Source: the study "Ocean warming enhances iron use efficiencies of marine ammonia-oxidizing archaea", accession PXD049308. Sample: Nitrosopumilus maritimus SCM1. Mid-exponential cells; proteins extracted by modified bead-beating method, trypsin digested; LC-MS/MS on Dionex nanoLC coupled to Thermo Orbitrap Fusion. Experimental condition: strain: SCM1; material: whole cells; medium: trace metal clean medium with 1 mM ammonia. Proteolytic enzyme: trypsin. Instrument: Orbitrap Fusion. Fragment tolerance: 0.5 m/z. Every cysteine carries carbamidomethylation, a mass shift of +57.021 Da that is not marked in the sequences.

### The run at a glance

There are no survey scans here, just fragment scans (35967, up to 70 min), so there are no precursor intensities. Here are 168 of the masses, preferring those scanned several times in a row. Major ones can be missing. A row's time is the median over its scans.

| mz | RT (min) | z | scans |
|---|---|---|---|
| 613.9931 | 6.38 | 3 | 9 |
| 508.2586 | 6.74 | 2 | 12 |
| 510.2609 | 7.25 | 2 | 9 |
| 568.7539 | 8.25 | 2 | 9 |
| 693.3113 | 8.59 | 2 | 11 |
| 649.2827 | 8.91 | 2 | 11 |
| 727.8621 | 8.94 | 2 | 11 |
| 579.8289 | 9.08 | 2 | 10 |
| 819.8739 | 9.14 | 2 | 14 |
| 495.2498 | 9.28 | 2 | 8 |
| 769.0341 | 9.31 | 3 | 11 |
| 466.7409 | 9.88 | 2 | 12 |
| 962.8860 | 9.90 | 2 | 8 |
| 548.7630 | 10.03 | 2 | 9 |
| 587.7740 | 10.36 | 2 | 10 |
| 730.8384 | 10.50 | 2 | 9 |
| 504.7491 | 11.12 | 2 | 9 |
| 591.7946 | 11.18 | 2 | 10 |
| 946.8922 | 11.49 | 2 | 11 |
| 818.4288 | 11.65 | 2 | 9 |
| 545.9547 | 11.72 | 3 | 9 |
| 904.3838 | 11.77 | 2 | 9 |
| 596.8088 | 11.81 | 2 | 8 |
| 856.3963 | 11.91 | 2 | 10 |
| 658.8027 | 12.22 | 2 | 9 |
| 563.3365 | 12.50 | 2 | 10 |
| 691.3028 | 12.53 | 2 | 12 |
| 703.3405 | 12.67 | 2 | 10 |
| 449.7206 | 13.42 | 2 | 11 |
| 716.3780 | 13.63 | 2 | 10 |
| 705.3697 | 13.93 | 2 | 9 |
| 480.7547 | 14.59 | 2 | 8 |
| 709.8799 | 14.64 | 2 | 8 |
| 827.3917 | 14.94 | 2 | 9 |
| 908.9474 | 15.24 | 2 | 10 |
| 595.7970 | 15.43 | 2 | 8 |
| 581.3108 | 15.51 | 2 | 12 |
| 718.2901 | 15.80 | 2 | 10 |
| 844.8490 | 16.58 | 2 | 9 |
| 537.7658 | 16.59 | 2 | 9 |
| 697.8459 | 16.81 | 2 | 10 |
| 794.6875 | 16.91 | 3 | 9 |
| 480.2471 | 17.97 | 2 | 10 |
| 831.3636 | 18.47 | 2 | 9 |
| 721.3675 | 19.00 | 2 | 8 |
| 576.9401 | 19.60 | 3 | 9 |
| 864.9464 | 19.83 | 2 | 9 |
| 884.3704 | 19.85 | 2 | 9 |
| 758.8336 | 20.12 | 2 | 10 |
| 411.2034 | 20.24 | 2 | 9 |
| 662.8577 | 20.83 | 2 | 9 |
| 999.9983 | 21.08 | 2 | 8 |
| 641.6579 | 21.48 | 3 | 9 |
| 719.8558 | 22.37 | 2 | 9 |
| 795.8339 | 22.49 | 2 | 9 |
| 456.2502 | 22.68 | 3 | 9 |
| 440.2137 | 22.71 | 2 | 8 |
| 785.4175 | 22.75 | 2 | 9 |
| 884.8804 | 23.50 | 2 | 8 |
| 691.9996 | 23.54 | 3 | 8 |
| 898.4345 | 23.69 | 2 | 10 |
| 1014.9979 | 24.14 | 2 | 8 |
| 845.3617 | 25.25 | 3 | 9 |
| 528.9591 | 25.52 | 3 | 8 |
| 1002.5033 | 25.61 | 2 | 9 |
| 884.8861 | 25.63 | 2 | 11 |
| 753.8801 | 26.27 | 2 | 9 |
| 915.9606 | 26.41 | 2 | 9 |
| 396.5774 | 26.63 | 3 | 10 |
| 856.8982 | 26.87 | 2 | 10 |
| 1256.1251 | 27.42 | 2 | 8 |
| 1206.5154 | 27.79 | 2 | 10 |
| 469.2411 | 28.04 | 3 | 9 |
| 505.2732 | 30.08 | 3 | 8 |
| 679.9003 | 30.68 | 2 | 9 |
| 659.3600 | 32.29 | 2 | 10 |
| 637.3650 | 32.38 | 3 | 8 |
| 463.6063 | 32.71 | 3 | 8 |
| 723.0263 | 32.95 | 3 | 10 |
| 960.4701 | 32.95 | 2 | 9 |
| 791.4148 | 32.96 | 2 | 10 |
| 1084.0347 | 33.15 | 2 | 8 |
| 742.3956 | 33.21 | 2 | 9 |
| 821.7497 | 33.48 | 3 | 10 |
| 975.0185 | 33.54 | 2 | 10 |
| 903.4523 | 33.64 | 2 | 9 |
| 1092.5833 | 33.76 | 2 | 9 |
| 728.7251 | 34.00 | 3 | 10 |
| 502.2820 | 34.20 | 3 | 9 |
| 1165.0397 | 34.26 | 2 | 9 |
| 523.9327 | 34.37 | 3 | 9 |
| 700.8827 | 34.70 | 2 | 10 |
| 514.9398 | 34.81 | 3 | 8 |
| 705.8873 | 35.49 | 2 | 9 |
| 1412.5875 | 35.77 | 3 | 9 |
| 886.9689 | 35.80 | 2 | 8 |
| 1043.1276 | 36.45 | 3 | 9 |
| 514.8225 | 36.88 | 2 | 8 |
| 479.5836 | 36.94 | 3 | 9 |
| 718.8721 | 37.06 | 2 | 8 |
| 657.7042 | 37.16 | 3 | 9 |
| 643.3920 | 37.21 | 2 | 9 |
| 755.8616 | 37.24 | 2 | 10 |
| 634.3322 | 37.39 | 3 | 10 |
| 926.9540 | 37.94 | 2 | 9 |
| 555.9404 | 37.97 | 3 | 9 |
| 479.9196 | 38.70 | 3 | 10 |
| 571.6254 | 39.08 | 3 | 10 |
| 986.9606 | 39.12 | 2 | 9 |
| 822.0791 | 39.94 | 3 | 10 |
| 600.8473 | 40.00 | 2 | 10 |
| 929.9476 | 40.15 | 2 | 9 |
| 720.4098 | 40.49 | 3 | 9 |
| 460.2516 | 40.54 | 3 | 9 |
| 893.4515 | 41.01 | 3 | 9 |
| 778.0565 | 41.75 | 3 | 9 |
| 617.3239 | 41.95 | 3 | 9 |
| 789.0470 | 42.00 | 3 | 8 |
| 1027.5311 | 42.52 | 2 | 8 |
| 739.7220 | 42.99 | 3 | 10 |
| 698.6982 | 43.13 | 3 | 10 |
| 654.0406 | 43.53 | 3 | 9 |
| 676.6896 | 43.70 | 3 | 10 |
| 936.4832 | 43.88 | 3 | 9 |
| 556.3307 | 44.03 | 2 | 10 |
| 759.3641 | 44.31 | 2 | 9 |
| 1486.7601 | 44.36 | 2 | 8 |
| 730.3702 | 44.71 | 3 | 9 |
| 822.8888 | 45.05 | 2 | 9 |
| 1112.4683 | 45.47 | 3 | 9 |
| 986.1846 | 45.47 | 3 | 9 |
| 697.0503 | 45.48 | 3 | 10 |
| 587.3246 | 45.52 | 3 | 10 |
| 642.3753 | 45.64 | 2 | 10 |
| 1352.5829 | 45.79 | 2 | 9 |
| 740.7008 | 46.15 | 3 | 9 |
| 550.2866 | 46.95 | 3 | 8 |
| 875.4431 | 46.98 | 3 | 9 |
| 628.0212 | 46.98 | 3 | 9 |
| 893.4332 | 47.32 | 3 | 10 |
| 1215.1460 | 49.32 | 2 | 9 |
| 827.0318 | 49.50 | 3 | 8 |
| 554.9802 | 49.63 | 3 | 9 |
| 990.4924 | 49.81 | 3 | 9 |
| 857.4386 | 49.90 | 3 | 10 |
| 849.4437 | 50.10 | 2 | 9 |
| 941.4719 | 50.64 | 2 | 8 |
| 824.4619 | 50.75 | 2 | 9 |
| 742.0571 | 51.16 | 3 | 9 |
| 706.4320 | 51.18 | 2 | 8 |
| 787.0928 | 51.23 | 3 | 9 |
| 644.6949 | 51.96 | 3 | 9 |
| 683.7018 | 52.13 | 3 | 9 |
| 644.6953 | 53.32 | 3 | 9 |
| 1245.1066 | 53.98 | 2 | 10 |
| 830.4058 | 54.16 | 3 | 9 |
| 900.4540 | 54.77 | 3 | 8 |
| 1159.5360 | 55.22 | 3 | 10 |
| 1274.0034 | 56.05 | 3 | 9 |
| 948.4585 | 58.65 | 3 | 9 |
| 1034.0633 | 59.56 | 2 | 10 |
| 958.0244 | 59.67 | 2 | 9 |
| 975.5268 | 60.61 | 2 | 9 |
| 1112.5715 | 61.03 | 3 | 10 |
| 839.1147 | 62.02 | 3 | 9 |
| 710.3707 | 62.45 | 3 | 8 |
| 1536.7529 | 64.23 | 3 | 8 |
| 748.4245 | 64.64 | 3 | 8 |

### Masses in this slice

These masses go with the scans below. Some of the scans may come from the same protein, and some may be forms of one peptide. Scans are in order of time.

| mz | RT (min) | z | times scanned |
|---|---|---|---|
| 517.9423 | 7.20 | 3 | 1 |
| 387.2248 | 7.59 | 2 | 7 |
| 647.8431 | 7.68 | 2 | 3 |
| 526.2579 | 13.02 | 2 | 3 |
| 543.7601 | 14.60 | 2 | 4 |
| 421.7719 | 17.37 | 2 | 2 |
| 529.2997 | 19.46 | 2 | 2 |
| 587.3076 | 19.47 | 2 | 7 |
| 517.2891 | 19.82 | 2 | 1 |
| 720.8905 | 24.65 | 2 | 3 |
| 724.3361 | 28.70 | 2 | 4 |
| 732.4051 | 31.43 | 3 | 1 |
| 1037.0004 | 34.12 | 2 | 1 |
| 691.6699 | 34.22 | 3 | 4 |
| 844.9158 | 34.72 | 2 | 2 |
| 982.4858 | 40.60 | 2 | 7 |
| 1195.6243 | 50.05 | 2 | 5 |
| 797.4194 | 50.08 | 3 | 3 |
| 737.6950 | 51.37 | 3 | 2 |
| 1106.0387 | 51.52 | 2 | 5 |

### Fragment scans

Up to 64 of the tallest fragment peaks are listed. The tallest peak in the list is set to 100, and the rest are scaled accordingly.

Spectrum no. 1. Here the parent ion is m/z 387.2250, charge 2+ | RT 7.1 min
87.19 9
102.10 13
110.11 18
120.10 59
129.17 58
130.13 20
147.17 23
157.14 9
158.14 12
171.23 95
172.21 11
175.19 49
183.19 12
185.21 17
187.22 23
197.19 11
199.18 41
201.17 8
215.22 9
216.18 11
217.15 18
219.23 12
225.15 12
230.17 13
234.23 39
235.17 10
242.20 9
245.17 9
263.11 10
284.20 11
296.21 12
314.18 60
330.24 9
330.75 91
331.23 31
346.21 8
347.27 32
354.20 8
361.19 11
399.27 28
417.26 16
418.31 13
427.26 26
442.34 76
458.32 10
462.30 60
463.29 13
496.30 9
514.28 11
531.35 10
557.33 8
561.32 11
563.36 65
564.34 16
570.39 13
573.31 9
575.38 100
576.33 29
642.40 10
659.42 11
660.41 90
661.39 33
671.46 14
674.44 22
Assigned peaks:
y1 +K	147.17
y2 +S	234.23
y3 +I	347.27
y4 +D	462.30
y5 +T	563.36
y6 +P	660.41
y6++	330.75
b4	427.26
y1-H2O	129.17
y2-H2O	216.18
y2-NH3	217.15
y3-NH3	330.24
y6-H2O	642.40
a2	183.19
a3	284.20
y4 M+1	463.29
y5 M+1	564.34
y6 M+1	661.39
Potential peptides:
1) IPTDISK (confident)
Protein: Uncharacterized protein (Nmar_1179, A9A5S0)

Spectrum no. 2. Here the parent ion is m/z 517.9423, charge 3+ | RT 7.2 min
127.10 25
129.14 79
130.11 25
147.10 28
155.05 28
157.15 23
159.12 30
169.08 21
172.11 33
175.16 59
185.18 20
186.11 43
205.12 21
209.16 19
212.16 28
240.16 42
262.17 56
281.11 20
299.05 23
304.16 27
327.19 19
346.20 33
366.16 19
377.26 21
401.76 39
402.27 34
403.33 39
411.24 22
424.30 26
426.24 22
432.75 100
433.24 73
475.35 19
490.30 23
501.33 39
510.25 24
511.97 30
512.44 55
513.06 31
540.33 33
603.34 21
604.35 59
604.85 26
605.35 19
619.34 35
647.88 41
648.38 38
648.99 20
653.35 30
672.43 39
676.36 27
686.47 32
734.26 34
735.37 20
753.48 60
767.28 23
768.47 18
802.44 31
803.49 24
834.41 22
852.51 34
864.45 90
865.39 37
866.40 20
Assigned peaks:
y1 +R	175.16
y6	686.47
y11++	604.35
y12++ +S	647.88
y1-H2O	157.15
b3-H2O	327.19
b4-H2O	424.30
y11+++ or y7-H2O++	403.33
prec-H2O+++	511.97
Potential peptides:
1) EKSPAESHAEVIVR (fairly confident)
Protein: Thioesterase superfamily protein (Nmar_1596, A9A614)

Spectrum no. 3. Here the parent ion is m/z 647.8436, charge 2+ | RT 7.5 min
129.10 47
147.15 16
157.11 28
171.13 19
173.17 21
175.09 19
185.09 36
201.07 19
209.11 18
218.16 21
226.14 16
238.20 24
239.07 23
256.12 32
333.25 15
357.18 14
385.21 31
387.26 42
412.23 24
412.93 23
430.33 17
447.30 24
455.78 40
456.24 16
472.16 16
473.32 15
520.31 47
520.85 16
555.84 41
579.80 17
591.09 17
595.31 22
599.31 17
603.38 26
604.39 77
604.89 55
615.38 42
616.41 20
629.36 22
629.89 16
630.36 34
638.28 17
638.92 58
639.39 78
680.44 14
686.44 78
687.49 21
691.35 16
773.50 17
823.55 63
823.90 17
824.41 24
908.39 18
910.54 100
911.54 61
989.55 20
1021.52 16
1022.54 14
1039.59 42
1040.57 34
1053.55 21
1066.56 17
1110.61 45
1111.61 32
Relative to scan 2, the neutral mass is about 257.13 Da lighter. Shared peaks include that scan's y1, y6 and y11++.
Assigned peaks:
y1 +R	175.09
y3 +IV	387.26
y5 +EV	615.38
y6 +A	686.44
y7 +H	823.55
y7++	412.23
y8 +S	910.54
y8++	455.78
y9 +E	1039.59
y9++	520.31
y10 +A	1110.61
y10++	555.84
y11++ +P	604.39
b2 +SP	185.09
b3 +A	256.12
b4 +E	385.21
b5 +S	472.16
b7 +HA	680.44
b9 +EV	908.39
b10 +I	1021.52
b3-H2O	238.20
a4	357.18
a2 or y1-H2O	157.11
prec-H2O++	638.92
y5 M+1	616.41
y6 M+1	687.49
y8 M+1	911.54
y9 M+1	1040.57
y10 M+1	1111.61
Potential peptides:
1) SPAESHAEVIVR (confident)
Protein: Thioesterase superfamily protein (Nmar_1596, A9A614)

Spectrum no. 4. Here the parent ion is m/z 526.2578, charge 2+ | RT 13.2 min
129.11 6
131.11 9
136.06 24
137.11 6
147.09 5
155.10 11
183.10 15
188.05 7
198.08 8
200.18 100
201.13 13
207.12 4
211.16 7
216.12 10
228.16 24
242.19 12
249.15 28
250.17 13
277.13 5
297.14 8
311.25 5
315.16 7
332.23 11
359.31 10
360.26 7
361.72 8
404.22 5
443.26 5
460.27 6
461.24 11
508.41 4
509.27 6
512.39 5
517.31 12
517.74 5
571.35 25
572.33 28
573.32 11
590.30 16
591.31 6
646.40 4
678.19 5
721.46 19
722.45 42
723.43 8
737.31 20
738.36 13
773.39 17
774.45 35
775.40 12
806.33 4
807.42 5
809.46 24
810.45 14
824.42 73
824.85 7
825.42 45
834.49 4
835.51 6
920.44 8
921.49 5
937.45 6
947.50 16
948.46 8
Assigned peaks:
y1 +K	147.09
y3 +NA	332.23
y4 +E	461.24
y5 +E	590.30
y6 +F	737.31
y7 +S	824.42
y8 +L	937.45
b2 +NL	228.16
b5 +SFE	591.31
b7 +EN	834.49
y1-H2O	129.11
y4-H2O	443.26
y5-H2O	572.33
y7-NH3	807.42
y8-NH3	920.44
b2-NH3	211.16
b3-H2O	297.14
a2	200.18
prec-H2O++	517.31
y8-NH3 M+1	921.49
Potential peptides:
1) NLSFEENAK (confident)
Protein: Uncharacterized protein (Nmar_1179, A9A5S0)

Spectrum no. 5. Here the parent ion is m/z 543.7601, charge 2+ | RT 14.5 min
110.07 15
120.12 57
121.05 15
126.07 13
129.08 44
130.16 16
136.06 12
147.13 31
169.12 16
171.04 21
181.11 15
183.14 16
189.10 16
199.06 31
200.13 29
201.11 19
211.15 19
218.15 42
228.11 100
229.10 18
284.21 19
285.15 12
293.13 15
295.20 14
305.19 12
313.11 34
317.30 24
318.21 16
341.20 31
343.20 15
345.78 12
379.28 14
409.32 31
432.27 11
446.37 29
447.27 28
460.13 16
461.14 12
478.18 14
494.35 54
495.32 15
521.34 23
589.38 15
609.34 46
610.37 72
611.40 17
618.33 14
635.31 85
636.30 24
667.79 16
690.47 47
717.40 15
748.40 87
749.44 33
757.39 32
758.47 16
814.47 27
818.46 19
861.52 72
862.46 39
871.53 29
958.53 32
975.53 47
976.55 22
Assigned peaks:
y1 +K	147.13
y2 +A	218.15
y3 +V	317.30
y4 +E	446.37
y5 +Y	609.34
y5++	305.19
b5	478.18
y1-H2O	129.08
b2-H2O	199.06
b4-H2O	313.11
b5-H2O	460.13
a2	189.10
imm F	120.12
imm Y	136.06
Potential peptides:
1) ESGGFYEVAK (confident)
Protein: Uncharacterized protein (Nmar_1179, A9A5S0)

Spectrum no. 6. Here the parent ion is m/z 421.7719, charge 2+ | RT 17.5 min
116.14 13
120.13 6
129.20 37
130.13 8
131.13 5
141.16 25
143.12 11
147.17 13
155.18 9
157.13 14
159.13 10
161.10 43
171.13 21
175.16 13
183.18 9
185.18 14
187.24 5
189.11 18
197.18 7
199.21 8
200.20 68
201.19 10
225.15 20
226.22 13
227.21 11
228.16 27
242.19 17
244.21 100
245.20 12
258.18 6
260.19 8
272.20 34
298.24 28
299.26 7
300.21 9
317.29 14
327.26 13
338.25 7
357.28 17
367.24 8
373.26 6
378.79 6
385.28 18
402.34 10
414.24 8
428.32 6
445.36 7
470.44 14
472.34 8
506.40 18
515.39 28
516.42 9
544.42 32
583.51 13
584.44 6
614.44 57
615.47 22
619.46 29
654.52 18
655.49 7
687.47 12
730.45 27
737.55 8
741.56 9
Assigned peaks:
y1 +K	147.17
y2 +P	244.21
y3 +I	357.28
y4 +L	470.44
y5 +I	583.51
y6 +A	654.52
y7 +S	741.56
b2 +TS	189.11
b3 +A	260.19
b4 +I	373.26
y1-H2O	129.20
b2-H2O	171.13
b3-H2O	242.19
a2	161.10
y5 M+1	584.44
y6 M+1	655.49
Potential peptides:
1) TSAILIPK (confident)
Protein: Uncharacterized protein (Nmar_1179, A9A5S0)

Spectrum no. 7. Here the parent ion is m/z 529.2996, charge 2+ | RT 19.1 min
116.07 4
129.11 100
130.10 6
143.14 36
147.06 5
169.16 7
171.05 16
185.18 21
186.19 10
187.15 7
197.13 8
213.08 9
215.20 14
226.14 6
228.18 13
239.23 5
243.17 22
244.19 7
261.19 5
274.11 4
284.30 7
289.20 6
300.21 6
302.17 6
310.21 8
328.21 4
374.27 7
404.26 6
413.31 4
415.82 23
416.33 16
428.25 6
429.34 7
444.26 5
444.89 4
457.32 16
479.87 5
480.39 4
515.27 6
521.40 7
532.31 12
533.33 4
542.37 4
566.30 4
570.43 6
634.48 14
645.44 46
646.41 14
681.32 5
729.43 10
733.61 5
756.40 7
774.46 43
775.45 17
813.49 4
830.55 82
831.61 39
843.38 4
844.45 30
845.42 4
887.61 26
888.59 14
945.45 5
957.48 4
Assigned peaks:
y1 +K	147.06
y3 +AA	289.20
y4 +D	404.26
y5 +Q	532.31
y6 +I	645.44
y7 +E	774.46
y8 +I	887.61
y8++	444.26
b2 +GI	171.05
b3 +I	284.30
b4 +E	413.31
y1-H2O	129.11
y5-NH3	515.27
y7-H2O	756.40
a2	143.14
y5 M+1	533.33
y6 M+1	646.41
y7 M+1	775.45
y8 M+1	888.59
Potential peptides:
1) GIIEIQDAAK (confident)
Protein: Uncharacterized protein (Nmar_1179, A9A5S0)

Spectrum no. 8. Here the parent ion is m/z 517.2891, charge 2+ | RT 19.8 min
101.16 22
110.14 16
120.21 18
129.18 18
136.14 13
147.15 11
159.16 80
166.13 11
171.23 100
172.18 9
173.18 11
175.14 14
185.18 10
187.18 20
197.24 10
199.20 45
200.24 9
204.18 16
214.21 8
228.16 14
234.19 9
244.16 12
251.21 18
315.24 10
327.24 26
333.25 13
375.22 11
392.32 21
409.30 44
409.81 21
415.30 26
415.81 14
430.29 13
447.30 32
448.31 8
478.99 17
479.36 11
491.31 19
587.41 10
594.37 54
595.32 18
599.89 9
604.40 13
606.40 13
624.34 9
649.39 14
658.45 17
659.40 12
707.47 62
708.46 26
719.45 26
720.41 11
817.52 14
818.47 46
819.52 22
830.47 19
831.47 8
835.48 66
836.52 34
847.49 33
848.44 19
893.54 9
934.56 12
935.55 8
Assigned peaks:
y1 +K	147.15
y2 +G	204.18
y3 +E	333.25
y4 +N	447.30
y5 +F	594.37
y6 +L	707.47
y7 +Q	835.48
y8 +V	934.56
b2 +VV	199.20
b3 +Q	327.24
b5 +LF	587.41
b7 +NE	830.47
y1-H2O	129.18
y2-NH3	187.18
y3-H2O	315.24
y4-NH3	430.29
y7-H2O	817.52
y7-NH3	818.47
a2	171.23
imm F	120.21
y4 M+1	448.31
y5 M+1	595.32
y6 M+1	708.46
y7-NH3 M+1	819.52
b7 M+1	831.47
y7 M+1	836.52
y8 M+1	935.55
Potential peptides:
1) VVQLFNEGK (confident)
Protein: CBS domain containing protein (Nmar_0832, A9A5L7)

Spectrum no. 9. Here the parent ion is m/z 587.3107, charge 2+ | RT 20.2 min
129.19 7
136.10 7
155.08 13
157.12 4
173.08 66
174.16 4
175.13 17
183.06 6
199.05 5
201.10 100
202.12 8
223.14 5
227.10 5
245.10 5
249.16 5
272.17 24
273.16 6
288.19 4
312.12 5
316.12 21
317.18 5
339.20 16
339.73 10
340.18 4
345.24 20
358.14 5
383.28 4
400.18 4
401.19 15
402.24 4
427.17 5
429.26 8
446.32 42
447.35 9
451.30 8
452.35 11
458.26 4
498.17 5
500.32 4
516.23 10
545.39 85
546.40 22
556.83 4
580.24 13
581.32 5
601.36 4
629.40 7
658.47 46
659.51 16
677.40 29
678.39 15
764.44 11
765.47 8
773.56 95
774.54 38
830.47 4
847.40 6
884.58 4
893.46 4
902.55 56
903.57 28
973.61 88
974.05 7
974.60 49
Assigned peaks:
y1 +R	175.13
y2 +I	288.19
y3 +G	345.24
y4 +T	446.32
y5 +V	545.39
y6 +I	658.47
y7 +D	773.56
y8 +E	902.55
y9 +A	973.61
b2 +AE	201.10
b3 +A	272.17
b4 +E	401.19
b5 +D	516.23
b6 +I	629.40
y1-H2O	157.12
y4-NH3	429.26
y8-H2O	884.58
b2-H2O	183.06
b4-H2O	383.28
b5-H2O	498.17
a2	173.08
a6	601.36
b4 M+1	402.24
y4 M+1	447.35
y5 M+1	546.40
y6 M+1	659.51
y7 M+1	774.54
y8 M+1	903.57
Potential peptides:
1) AEAEDIVTGIR (confident)
Protein: Thioesterase superfamily protein (Nmar_1596, A9A614)

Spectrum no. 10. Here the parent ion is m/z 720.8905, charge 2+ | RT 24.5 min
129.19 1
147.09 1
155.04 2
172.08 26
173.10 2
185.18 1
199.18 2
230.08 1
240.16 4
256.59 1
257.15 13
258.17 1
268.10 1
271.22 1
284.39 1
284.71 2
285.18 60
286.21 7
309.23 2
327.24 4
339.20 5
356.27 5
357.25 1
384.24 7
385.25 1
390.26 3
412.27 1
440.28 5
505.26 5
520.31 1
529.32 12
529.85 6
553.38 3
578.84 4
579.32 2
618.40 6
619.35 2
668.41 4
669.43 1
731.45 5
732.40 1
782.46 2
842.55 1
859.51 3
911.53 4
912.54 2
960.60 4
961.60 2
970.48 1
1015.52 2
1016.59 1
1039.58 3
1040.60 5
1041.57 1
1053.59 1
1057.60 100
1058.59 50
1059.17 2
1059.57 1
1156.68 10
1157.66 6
Assigned peaks:
y3 +NEK	390.26
y4 +D	505.26
y5 +I	618.40
y6 +I	731.45
y7 +Q	859.51
y8 +T	960.60
y9 +P	1057.60
y9++	529.32
y10 +V	1156.68
y10++	578.84
b2 +GN	172.08
b3 +I	285.18
b4 +V	384.24
y9-H2O	1039.58
y9-NH3	1040.60
a3	257.15
a4	356.27
b4 M+1	385.25
y5 M+1	619.35
y6 M+1	732.40
y8 M+1	961.60
y9-NH3 M+1	1041.57
y9 M+1	1058.59
y10 M+1	1157.66
Potential peptides:
1) GNIVPTQIIDNEK (confident)
Protein: Uncharacterized protein (Nmar_1179, A9A5S0)

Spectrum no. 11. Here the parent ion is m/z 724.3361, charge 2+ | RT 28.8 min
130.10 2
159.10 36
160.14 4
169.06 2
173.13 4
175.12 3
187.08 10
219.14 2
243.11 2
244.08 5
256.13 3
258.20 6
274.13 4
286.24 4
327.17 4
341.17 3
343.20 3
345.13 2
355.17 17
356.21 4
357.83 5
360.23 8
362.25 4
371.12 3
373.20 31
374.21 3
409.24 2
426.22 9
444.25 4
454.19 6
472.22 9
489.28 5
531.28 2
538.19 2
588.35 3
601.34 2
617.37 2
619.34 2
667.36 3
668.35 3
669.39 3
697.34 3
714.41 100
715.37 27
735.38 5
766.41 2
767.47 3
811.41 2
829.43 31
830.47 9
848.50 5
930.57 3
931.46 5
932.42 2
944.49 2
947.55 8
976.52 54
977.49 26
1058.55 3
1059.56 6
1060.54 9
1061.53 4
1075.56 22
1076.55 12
Assigned peaks:
y1 +R	175.12
y3 +GQ	360.23
y4 +E	489.28
y5 +Q	617.37
y6 +P	714.41
y6++	357.83
y7 +D	829.43
y8 +F	976.52
y9 +V	1075.56
b2 +EG	187.08
b3 +W	373.20
b4 +V	472.22
b5 +F	619.34
y2-NH3	286.24
y3-NH3	343.20
y6-NH3	697.34
y7-H2O	811.41
y9-NH3	1058.55
b2-H2O	169.06
b3-H2O	355.17
b4-H2O	454.19
b5-H2O	601.34
a3	345.13
a4	444.25
a8	931.46
a9	1060.54
b3 M+1	374.21
y7 M+1	830.47
y8 M+1	977.49
y9 M+1	1076.55
Potential peptides:
1) EGWVFDPQEGQR (confident)
Protein: Uncharacterized protein (Nmar_1179, A9A5S0)

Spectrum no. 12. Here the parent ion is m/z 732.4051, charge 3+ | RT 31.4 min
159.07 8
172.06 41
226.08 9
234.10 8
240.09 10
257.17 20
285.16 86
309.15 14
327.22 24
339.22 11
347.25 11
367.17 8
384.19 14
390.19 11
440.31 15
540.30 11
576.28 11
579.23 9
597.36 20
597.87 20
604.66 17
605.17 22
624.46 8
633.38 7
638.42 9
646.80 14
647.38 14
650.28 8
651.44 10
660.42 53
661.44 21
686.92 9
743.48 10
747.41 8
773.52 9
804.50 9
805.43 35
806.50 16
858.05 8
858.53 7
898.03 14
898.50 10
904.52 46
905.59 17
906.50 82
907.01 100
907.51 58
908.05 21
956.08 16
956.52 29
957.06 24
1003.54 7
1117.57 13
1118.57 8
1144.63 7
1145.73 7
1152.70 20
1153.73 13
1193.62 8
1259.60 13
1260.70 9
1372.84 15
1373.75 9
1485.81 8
Relative to scan 10, this peptide measures about 754.43 Da heavier. The peaks in common include that scan's b2, b3 and b4. Moved by the same mass, divided by the ion's charge: that scan's y3 to 1144.63 (y10 here), y4 to 1259.60 (y11 here), y5 to 1372.84 (y12 here), y6 to 1485.81 (y13 here), y9++ to 906.50 (y16++ here).
Assigned peaks:
y2 +SK	234.10
y3 +I	347.25
y6 +PTD	660.42
y7 +I	773.52
y10 +NEK	1144.63
y11 +D	1259.60
y12 +I	1372.84
y12++	686.92
y13 +I	1485.81
y13++	743.48
y15++ +TQ	858.05
y16++ +P	906.50
y17++ +V	956.52
b2 +GN	172.06
b3 +I	285.16
b4 +V	384.19
y18-H2O++	1003.54
b4-NH3	367.17
b8-H2O	805.43
a3	257.17
y6 M+1	661.44
y11 M+1	1260.70
y12 M+1	1373.75
Potential peptides:
1) GNIVPTQIIDNEKIPTDISK (confident)
Protein: Uncharacterized protein (Nmar_1179, A9A5S0)

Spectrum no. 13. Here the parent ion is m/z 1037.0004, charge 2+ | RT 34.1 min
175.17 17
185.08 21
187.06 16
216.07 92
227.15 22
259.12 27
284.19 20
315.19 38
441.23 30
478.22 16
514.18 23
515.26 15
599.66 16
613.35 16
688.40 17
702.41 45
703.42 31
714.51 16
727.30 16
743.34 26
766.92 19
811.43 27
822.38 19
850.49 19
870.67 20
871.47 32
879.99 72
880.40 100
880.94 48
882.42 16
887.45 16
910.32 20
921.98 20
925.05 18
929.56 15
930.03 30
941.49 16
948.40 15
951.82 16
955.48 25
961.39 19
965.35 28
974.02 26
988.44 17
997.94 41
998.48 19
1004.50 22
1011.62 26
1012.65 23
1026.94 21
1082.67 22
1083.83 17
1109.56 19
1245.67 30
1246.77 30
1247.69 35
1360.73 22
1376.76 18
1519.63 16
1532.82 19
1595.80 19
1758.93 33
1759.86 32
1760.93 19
Assigned peaks:
y1 +R	175.17
y3 +HE	441.23
y7	811.43
y9 +SL	1011.62
y10 +A	1082.67
y11 +Y	1245.67
y12 +D	1360.73
y14 +GD	1532.82
y14++	766.92
y16 +PE	1758.93
y16++	880.40
y17++ +V	929.56
b2 +TN	216.07
b3 +V	315.19
b15	1519.63
y15-H2O++	822.38
y10 M+1	1083.83
y11 M+1	1246.77
y16 M+1	1759.86
Potential peptides:
1) TNVPEGDDYASLSGLLHER (confident)
Protein: CBS domain containing protein (Nmar_0832, A9A5L7)

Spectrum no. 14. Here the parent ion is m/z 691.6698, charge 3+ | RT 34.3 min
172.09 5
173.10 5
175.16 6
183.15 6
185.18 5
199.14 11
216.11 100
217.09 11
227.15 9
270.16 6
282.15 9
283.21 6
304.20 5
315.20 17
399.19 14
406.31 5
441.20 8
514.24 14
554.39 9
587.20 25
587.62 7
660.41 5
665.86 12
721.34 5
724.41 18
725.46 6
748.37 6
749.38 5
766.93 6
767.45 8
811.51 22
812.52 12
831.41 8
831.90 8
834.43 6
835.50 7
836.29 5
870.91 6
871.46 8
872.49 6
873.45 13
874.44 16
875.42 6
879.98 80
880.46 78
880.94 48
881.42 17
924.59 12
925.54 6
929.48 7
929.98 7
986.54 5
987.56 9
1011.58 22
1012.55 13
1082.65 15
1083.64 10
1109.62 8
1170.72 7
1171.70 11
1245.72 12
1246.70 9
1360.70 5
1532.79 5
Same neutral mass as scan 13, at another charge and at about the same time. Shared peaks include scan 13's y9, y10, y11, y12, y14, y14++, y16++ and y17++.
Assigned peaks:
y1 +R	175.16
y2 +E	304.20
y3 +H	441.20
y4 +L	554.39
y6 +GL	724.41
y7 +S	811.51
y7++	406.31
y8 +L	924.59
y9 +S	1011.58
y10 +A	1082.65
y11 +Y	1245.72
y12 +D	1360.70
y14 +GD	1532.79
y14++	766.93
y15++ +E	831.41
y16++ +P	879.98
y16+++	587.20
y17++ +V	929.48
y18++ +N	986.54
b2 +TN	216.11
b3 +V	315.20
y16-H2O++	870.91
b2-NH3	199.14
y6 M+1	725.46
y7 M+1	812.52
y8 M+1	925.54
y9 M+1	1012.55
y10 M+1	1083.64
y11 M+1	1246.70
Potential peptides:
1) TNVPEGDDYASLSGLLHER (confident)
Protein: CBS domain containing protein (Nmar_0832, A9A5L7)

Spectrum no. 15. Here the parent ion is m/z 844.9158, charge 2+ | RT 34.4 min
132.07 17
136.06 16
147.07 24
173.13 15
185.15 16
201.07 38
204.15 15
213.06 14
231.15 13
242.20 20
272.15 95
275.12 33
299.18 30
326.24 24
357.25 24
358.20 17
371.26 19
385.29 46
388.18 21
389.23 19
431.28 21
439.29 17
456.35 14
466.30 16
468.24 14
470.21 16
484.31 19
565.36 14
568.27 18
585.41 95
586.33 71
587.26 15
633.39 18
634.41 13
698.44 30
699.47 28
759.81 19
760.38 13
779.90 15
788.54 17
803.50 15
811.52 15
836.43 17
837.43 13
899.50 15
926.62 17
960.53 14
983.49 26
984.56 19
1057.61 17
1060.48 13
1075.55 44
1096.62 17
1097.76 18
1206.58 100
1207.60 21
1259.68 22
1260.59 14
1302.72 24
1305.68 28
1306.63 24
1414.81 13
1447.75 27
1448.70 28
Assigned peaks:
y1 +K	147.07
y9	983.49
y10 +I	1096.62
y11 +Y	1259.68
y13 +GM	1447.75
y14++ +Q	788.54
b2 +IQ	242.20
b3 +G	299.18
y6-NH3	633.39
a5	565.36
imm Y	136.06
y9 M+1	984.56
y11 M+1	1260.59
y13 M+1	1448.70
Potential peptides:
1) IQGMYIFGEETSVSK (fairly confident)
Protein: Uncharacterized protein (Nmar_1179, A9A5S0)

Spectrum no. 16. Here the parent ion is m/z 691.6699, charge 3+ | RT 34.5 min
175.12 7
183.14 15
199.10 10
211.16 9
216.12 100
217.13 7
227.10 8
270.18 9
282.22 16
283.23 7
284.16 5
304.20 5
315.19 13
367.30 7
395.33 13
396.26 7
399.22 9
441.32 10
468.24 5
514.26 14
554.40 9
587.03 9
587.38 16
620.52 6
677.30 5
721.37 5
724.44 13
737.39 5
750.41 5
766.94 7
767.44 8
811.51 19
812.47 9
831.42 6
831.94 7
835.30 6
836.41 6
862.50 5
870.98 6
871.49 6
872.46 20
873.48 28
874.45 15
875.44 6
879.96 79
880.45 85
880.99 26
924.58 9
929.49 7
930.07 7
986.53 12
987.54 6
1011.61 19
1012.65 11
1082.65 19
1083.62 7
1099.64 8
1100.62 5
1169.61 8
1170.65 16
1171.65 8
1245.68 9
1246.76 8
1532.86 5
The same precursor as scan 14 and at about the same time. Shared peaks include scan 14's y11, y14, y14++, y15++, y16++, y16+++, y17++ and y18++.
Assigned peaks:
y1 +R	175.12
y2 +E	304.20
y3 +H	441.32
y4 +L	554.40
y6 +GL	724.44
y7 +S	811.51
y8 +L	924.58
y9 +S	1011.61
y10 +A	1082.65
y11 +Y	1245.68
y14 +GDD	1532.86
y14++	766.94
y15++ +E	831.42
y16++ +P	879.96
y16+++	587.38
y17++ +V	929.49
y18++ +N	986.53
b2 +TN	216.12
b3 +V	315.19
y16-H2O++	870.98
b2-NH3	199.10
b4-NH3	395.33
y7 M+1	812.47
y9 M+1	1012.65
y10 M+1	1083.62
y11 M+1	1246.76
Potential peptides:
1) TNVPEGDDYASLSGLLHER (confident)
Protein: CBS domain containing protein (Nmar_0832, A9A5L7)

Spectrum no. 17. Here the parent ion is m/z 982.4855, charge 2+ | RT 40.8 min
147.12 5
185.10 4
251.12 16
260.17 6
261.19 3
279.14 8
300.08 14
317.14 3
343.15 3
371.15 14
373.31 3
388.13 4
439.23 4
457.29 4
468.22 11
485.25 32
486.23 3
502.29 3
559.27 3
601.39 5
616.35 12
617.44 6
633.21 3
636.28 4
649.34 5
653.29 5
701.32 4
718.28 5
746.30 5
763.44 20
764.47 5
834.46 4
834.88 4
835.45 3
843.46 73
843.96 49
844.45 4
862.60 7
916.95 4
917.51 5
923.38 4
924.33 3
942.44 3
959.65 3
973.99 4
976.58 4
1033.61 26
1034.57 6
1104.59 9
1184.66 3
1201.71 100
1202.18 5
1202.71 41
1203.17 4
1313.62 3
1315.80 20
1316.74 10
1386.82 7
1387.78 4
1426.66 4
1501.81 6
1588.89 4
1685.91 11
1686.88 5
Assigned peaks:
y1 +K	147.12
y2 +L	260.17
y3 +I	373.31
y4 +E	502.29
y5 +G	559.27
y6 +G	616.35
y8 +VF	862.60
y9 +N	976.58
y10 +G	1033.61
y11 +A	1104.59
y12 +P	1201.71
y12++	601.39
y13 +N	1315.80
y14 +A	1386.82
y15 +D	1501.81
y16 +S	1588.89
y17 +P	1685.91
y18++ +F	916.95
b2 +MF	279.14
b6	649.34
y4-NH3	485.25
y9-NH3	959.65
y17-H2O++	834.46
b7-NH3	746.30
a2	251.12
y7 or b7	763.44
y17++ or b8-NH3	843.46
y4-NH3 M+1	486.23
y6 M+1	617.44
y10 M+1	1034.57
y13 M+1	1316.74
Potential peptides:
1) MFPSDANPAGNVFGGEILK (confident)
Protein: Thioesterase superfamily protein (Nmar_1596, A9A614)

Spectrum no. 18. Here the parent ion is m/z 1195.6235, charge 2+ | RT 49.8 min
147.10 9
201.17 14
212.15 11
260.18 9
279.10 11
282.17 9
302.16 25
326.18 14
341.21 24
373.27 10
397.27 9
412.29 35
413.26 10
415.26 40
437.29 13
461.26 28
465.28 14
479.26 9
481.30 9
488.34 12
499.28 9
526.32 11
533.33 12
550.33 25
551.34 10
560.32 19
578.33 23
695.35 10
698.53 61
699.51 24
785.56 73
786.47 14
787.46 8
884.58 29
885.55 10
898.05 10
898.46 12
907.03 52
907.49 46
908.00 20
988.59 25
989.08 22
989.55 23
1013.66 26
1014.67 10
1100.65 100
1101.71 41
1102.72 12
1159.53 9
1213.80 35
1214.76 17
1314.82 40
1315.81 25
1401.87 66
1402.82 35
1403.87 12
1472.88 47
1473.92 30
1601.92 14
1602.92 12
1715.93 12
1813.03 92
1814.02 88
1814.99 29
Assigned peaks:
y1 +K	147.10
y2 +L	260.18
y3 +L	373.27
y4 +D	488.34
y6 +PL	698.53
y7 +S	785.56
y8 +V	884.58
y9 +E	1013.66
y10 +S	1100.65
y11 +I	1213.80
y12 +T	1314.82
y13 +S	1401.87
y14 +A	1472.88
y15 +E	1601.92
y16 +N	1715.93
y17 +P	1813.03
y17++	907.03
y18++ +Y	988.59
b2 +LS	201.17
b4 +VD	415.26
b5 +Y	578.33
b9	989.55
y17-H2O++	898.05
b3-H2O	282.17
b4-H2O	397.27
b5-H2O	560.32
b11-H2O	1159.53
a5	550.33
y6 M+1	699.51
y7 M+1	786.47
y8 M+1	885.55
y9 M+1	1014.67
y10 M+1	1101.71
y11 M+1	1214.76
y12 M+1	1315.81
y13 M+1	1402.82
y14 M+1	1473.92
y15 M+1	1602.92
y17 M+1	1814.02
Potential peptides:
1) LSVDYPNEASTISEVSPLDLLK (confident)
Protein: Uncharacterized protein (Nmar_1179, A9A5S0)

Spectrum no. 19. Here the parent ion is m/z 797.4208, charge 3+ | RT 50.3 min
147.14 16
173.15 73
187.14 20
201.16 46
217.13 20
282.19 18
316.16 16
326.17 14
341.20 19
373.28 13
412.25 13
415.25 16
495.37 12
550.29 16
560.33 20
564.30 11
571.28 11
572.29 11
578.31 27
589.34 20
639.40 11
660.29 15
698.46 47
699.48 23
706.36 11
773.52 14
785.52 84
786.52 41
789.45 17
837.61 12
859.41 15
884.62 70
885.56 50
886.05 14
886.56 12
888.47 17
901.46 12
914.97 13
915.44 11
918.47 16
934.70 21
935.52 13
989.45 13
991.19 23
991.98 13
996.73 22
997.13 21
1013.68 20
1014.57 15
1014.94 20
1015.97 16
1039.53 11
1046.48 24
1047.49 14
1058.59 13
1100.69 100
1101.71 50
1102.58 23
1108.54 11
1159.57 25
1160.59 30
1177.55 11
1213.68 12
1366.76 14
The same neutral mass as scan 18, at another charge. The peaks in common include scan 18's y1, y3, y6, y7, y8, y9, y10 and y11.
Assigned peaks:
y1 +K	147.14
y3 +LL	373.28
y3++	187.14
y6 +PLD	698.46
y7 +S	785.52
y8 +V	884.62
y9 +E	1013.68
y10 +S	1100.69
y11 +I	1213.68
b2 +LS	201.16
b4 +VD	415.25
b5 +Y	578.31
b7 +PN	789.45
b8 +E	918.47
b9 +A	989.45
b11 +ST	1177.55
b11++	589.34
b3-H2O	282.19
b5-H2O	560.33
b8-NH3	901.46
b10-H2O	1058.59
b11-H2O	1159.57
b11-NH3	1160.59
a2	173.15
a5	550.29
y6 M+1	699.48
y7 M+1	786.52
y8 M+1	885.56
y9 M+1	1014.57
y10 M+1	1101.71
Potential peptides:
1) LSVDYPNEASTISEVSPLDLLK (confident)
Protein: Uncharacterized protein (Nmar_1179, A9A5S0)

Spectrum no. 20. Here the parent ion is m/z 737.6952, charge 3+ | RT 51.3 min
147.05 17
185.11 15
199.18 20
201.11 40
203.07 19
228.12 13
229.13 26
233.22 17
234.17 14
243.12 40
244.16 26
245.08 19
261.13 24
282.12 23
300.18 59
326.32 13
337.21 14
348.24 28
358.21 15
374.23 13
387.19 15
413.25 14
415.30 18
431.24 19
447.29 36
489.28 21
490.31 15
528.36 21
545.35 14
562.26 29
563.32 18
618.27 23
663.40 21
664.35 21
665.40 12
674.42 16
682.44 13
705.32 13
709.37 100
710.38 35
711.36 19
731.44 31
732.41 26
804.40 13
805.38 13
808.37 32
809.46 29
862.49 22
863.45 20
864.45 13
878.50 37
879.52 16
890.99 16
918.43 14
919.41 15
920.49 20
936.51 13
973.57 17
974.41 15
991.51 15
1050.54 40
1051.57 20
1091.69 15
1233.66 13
Assigned peaks:
y1 +K	147.05
y2 +S	234.17
y3 +N	348.24
y4 +V	447.29
y5 +D	562.26
y6 +F	709.37
y7 +V	808.37
y8 +Q	936.51
y9 +N	1050.54
y15++	890.99
b2 +EV	229.13
b3 +A	300.18
b4 +M	431.24
b5 +P	528.36
b7 +YI	804.40
b8 +D	919.41
b3-H2O	282.12
b4-H2O	413.25
a2	201.11
prec-H2O+++	731.44
y6 M+1	710.38
y9 M+1	1051.57
Potential peptides:
1) EVAMPYIDEINQVFDVNSK (confident)
Protein: Uncharacterized protein (Nmar_1179, A9A5S0)

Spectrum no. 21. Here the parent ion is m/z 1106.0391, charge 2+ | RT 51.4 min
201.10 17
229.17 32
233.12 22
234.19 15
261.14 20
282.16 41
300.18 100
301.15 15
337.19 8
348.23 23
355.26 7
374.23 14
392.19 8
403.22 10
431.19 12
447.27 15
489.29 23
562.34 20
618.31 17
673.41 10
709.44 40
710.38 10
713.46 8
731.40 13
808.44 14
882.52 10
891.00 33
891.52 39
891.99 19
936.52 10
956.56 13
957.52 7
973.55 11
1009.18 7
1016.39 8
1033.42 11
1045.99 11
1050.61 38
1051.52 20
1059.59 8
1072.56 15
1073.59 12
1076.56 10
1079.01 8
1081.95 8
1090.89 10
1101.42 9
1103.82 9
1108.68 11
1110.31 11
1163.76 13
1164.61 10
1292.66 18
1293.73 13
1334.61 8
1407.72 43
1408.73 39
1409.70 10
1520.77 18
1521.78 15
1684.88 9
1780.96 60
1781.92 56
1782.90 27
Same neutral mass as scan 20, in a different charge state and at about the same time. Recurring here: that scan's y3, y4, y5, y6, y7, y8, y9 and y15++.
Assigned peaks:
y2 +SK	234.19
y3 +N	348.23
y4 +V	447.27
y5 +D	562.34
y6 +F	709.44
y7 +V	808.44
y8 +Q	936.52
y9 +N	1050.61
y10 +I	1163.76
y11 +E	1292.66
y12 +D	1407.72
y13 +I	1520.77
y15 +PY	1780.96
y15++	891.00
y16++ +M	956.56
b2 +EV	229.17
b3 +A	300.18
b4 +M	431.19
b3-H2O	282.16
b6-H2O	673.41
a2	201.10
a4	403.22
y6 M+1	710.38
y9 M+1	1051.52
y10 M+1	1164.61
y11 M+1	1293.73
y12 M+1	1408.73
y13 M+1	1521.78
y15 M+1	1781.92
Potential peptides:
1) EVAMPYIDEINQVFDVNSK (confident)
Protein: Uncharacterized protein (Nmar_1179, A9A5S0)

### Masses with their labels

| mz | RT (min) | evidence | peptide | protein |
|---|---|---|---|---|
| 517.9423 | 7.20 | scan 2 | EKSPAESHAEVIVR | Thioesterase superfamily protein (A9A614) |
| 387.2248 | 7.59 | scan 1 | IPTDISK | Uncharacterized protein (A9A5S0) |
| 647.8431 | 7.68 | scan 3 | SPAESHAEVIVR | Thioesterase superfamily protein (A9A614) |
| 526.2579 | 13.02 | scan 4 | NLSFEENAK | Uncharacterized protein (A9A5S0) |
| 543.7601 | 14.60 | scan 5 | ESGGFYEVAK | Uncharacterized protein (A9A5S0) |
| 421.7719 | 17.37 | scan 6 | TSAILIPK | Uncharacterized protein (A9A5S0) |
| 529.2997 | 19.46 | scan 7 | GIIEIQDAAK | Uncharacterized protein (A9A5S0) |
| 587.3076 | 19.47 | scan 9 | AEAEDIVTGIR | Thioesterase superfamily protein (A9A614) |
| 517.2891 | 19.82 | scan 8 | VVQLFNEGK | CBS domain containing protein (A9A5L7) |
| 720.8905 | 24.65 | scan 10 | GNIVPTQIIDNEK | Uncharacterized protein (A9A5S0) |
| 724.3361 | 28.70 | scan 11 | EGWVFDPQEGQR | Uncharacterized protein (A9A5S0) |
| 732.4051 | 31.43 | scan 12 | GNIVPTQIIDNEKIPTDISK | Uncharacterized protein (A9A5S0) |
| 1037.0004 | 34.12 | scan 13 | TNVPEGDDYASLSGLLHER | CBS domain containing protein (A9A5L7) |
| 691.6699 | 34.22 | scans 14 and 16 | TNVPEGDDYASLSGLLHER | CBS domain containing protein (A9A5L7) |
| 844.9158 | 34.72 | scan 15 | IQGMYIFGEETSVSK | Uncharacterized protein (A9A5S0) |
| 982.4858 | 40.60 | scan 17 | MFPSDANPAGNVFGGEILK | Thioesterase superfamily protein (A9A614) |
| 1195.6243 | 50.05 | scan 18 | LSVDYPNEASTISEVSPLDLLK | Uncharacterized protein (A9A5S0) |
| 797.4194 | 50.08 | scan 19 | LSVDYPNEASTISEVSPLDLLK | Uncharacterized protein (A9A5S0) |
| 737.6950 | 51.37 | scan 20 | EVAMPYIDEINQVFDVNSK | Uncharacterized protein (A9A5S0) |
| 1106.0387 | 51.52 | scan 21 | EVAMPYIDEINQVFDVNSK | Uncharacterized protein (A9A5S0) |

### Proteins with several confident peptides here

- Scans 1, 4, 5, 6, 7, 10, 11, 12, 15, 18, 19, 20 and 21: 11 peptides of Uncharacterized protein (Nmar_1179, A9A5S0). These scans cover residues 110-138, 184-191, 195-213, 231-252 and 290-336 of its 381 residues.
- Scans 2, 3, 9 and 17: 4 peptides of Thioesterase superfamily protein (Nmar_1596, A9A614). These scans cover residues 9-41 and 99-109 of its 161 residues.
- Scans 8, 13, 14 and 16: 2 peptides of CBS domain containing protein (Nmar_0832, A9A5L7). These scans cover residues 36-44 and 361-379 of its 417 residues.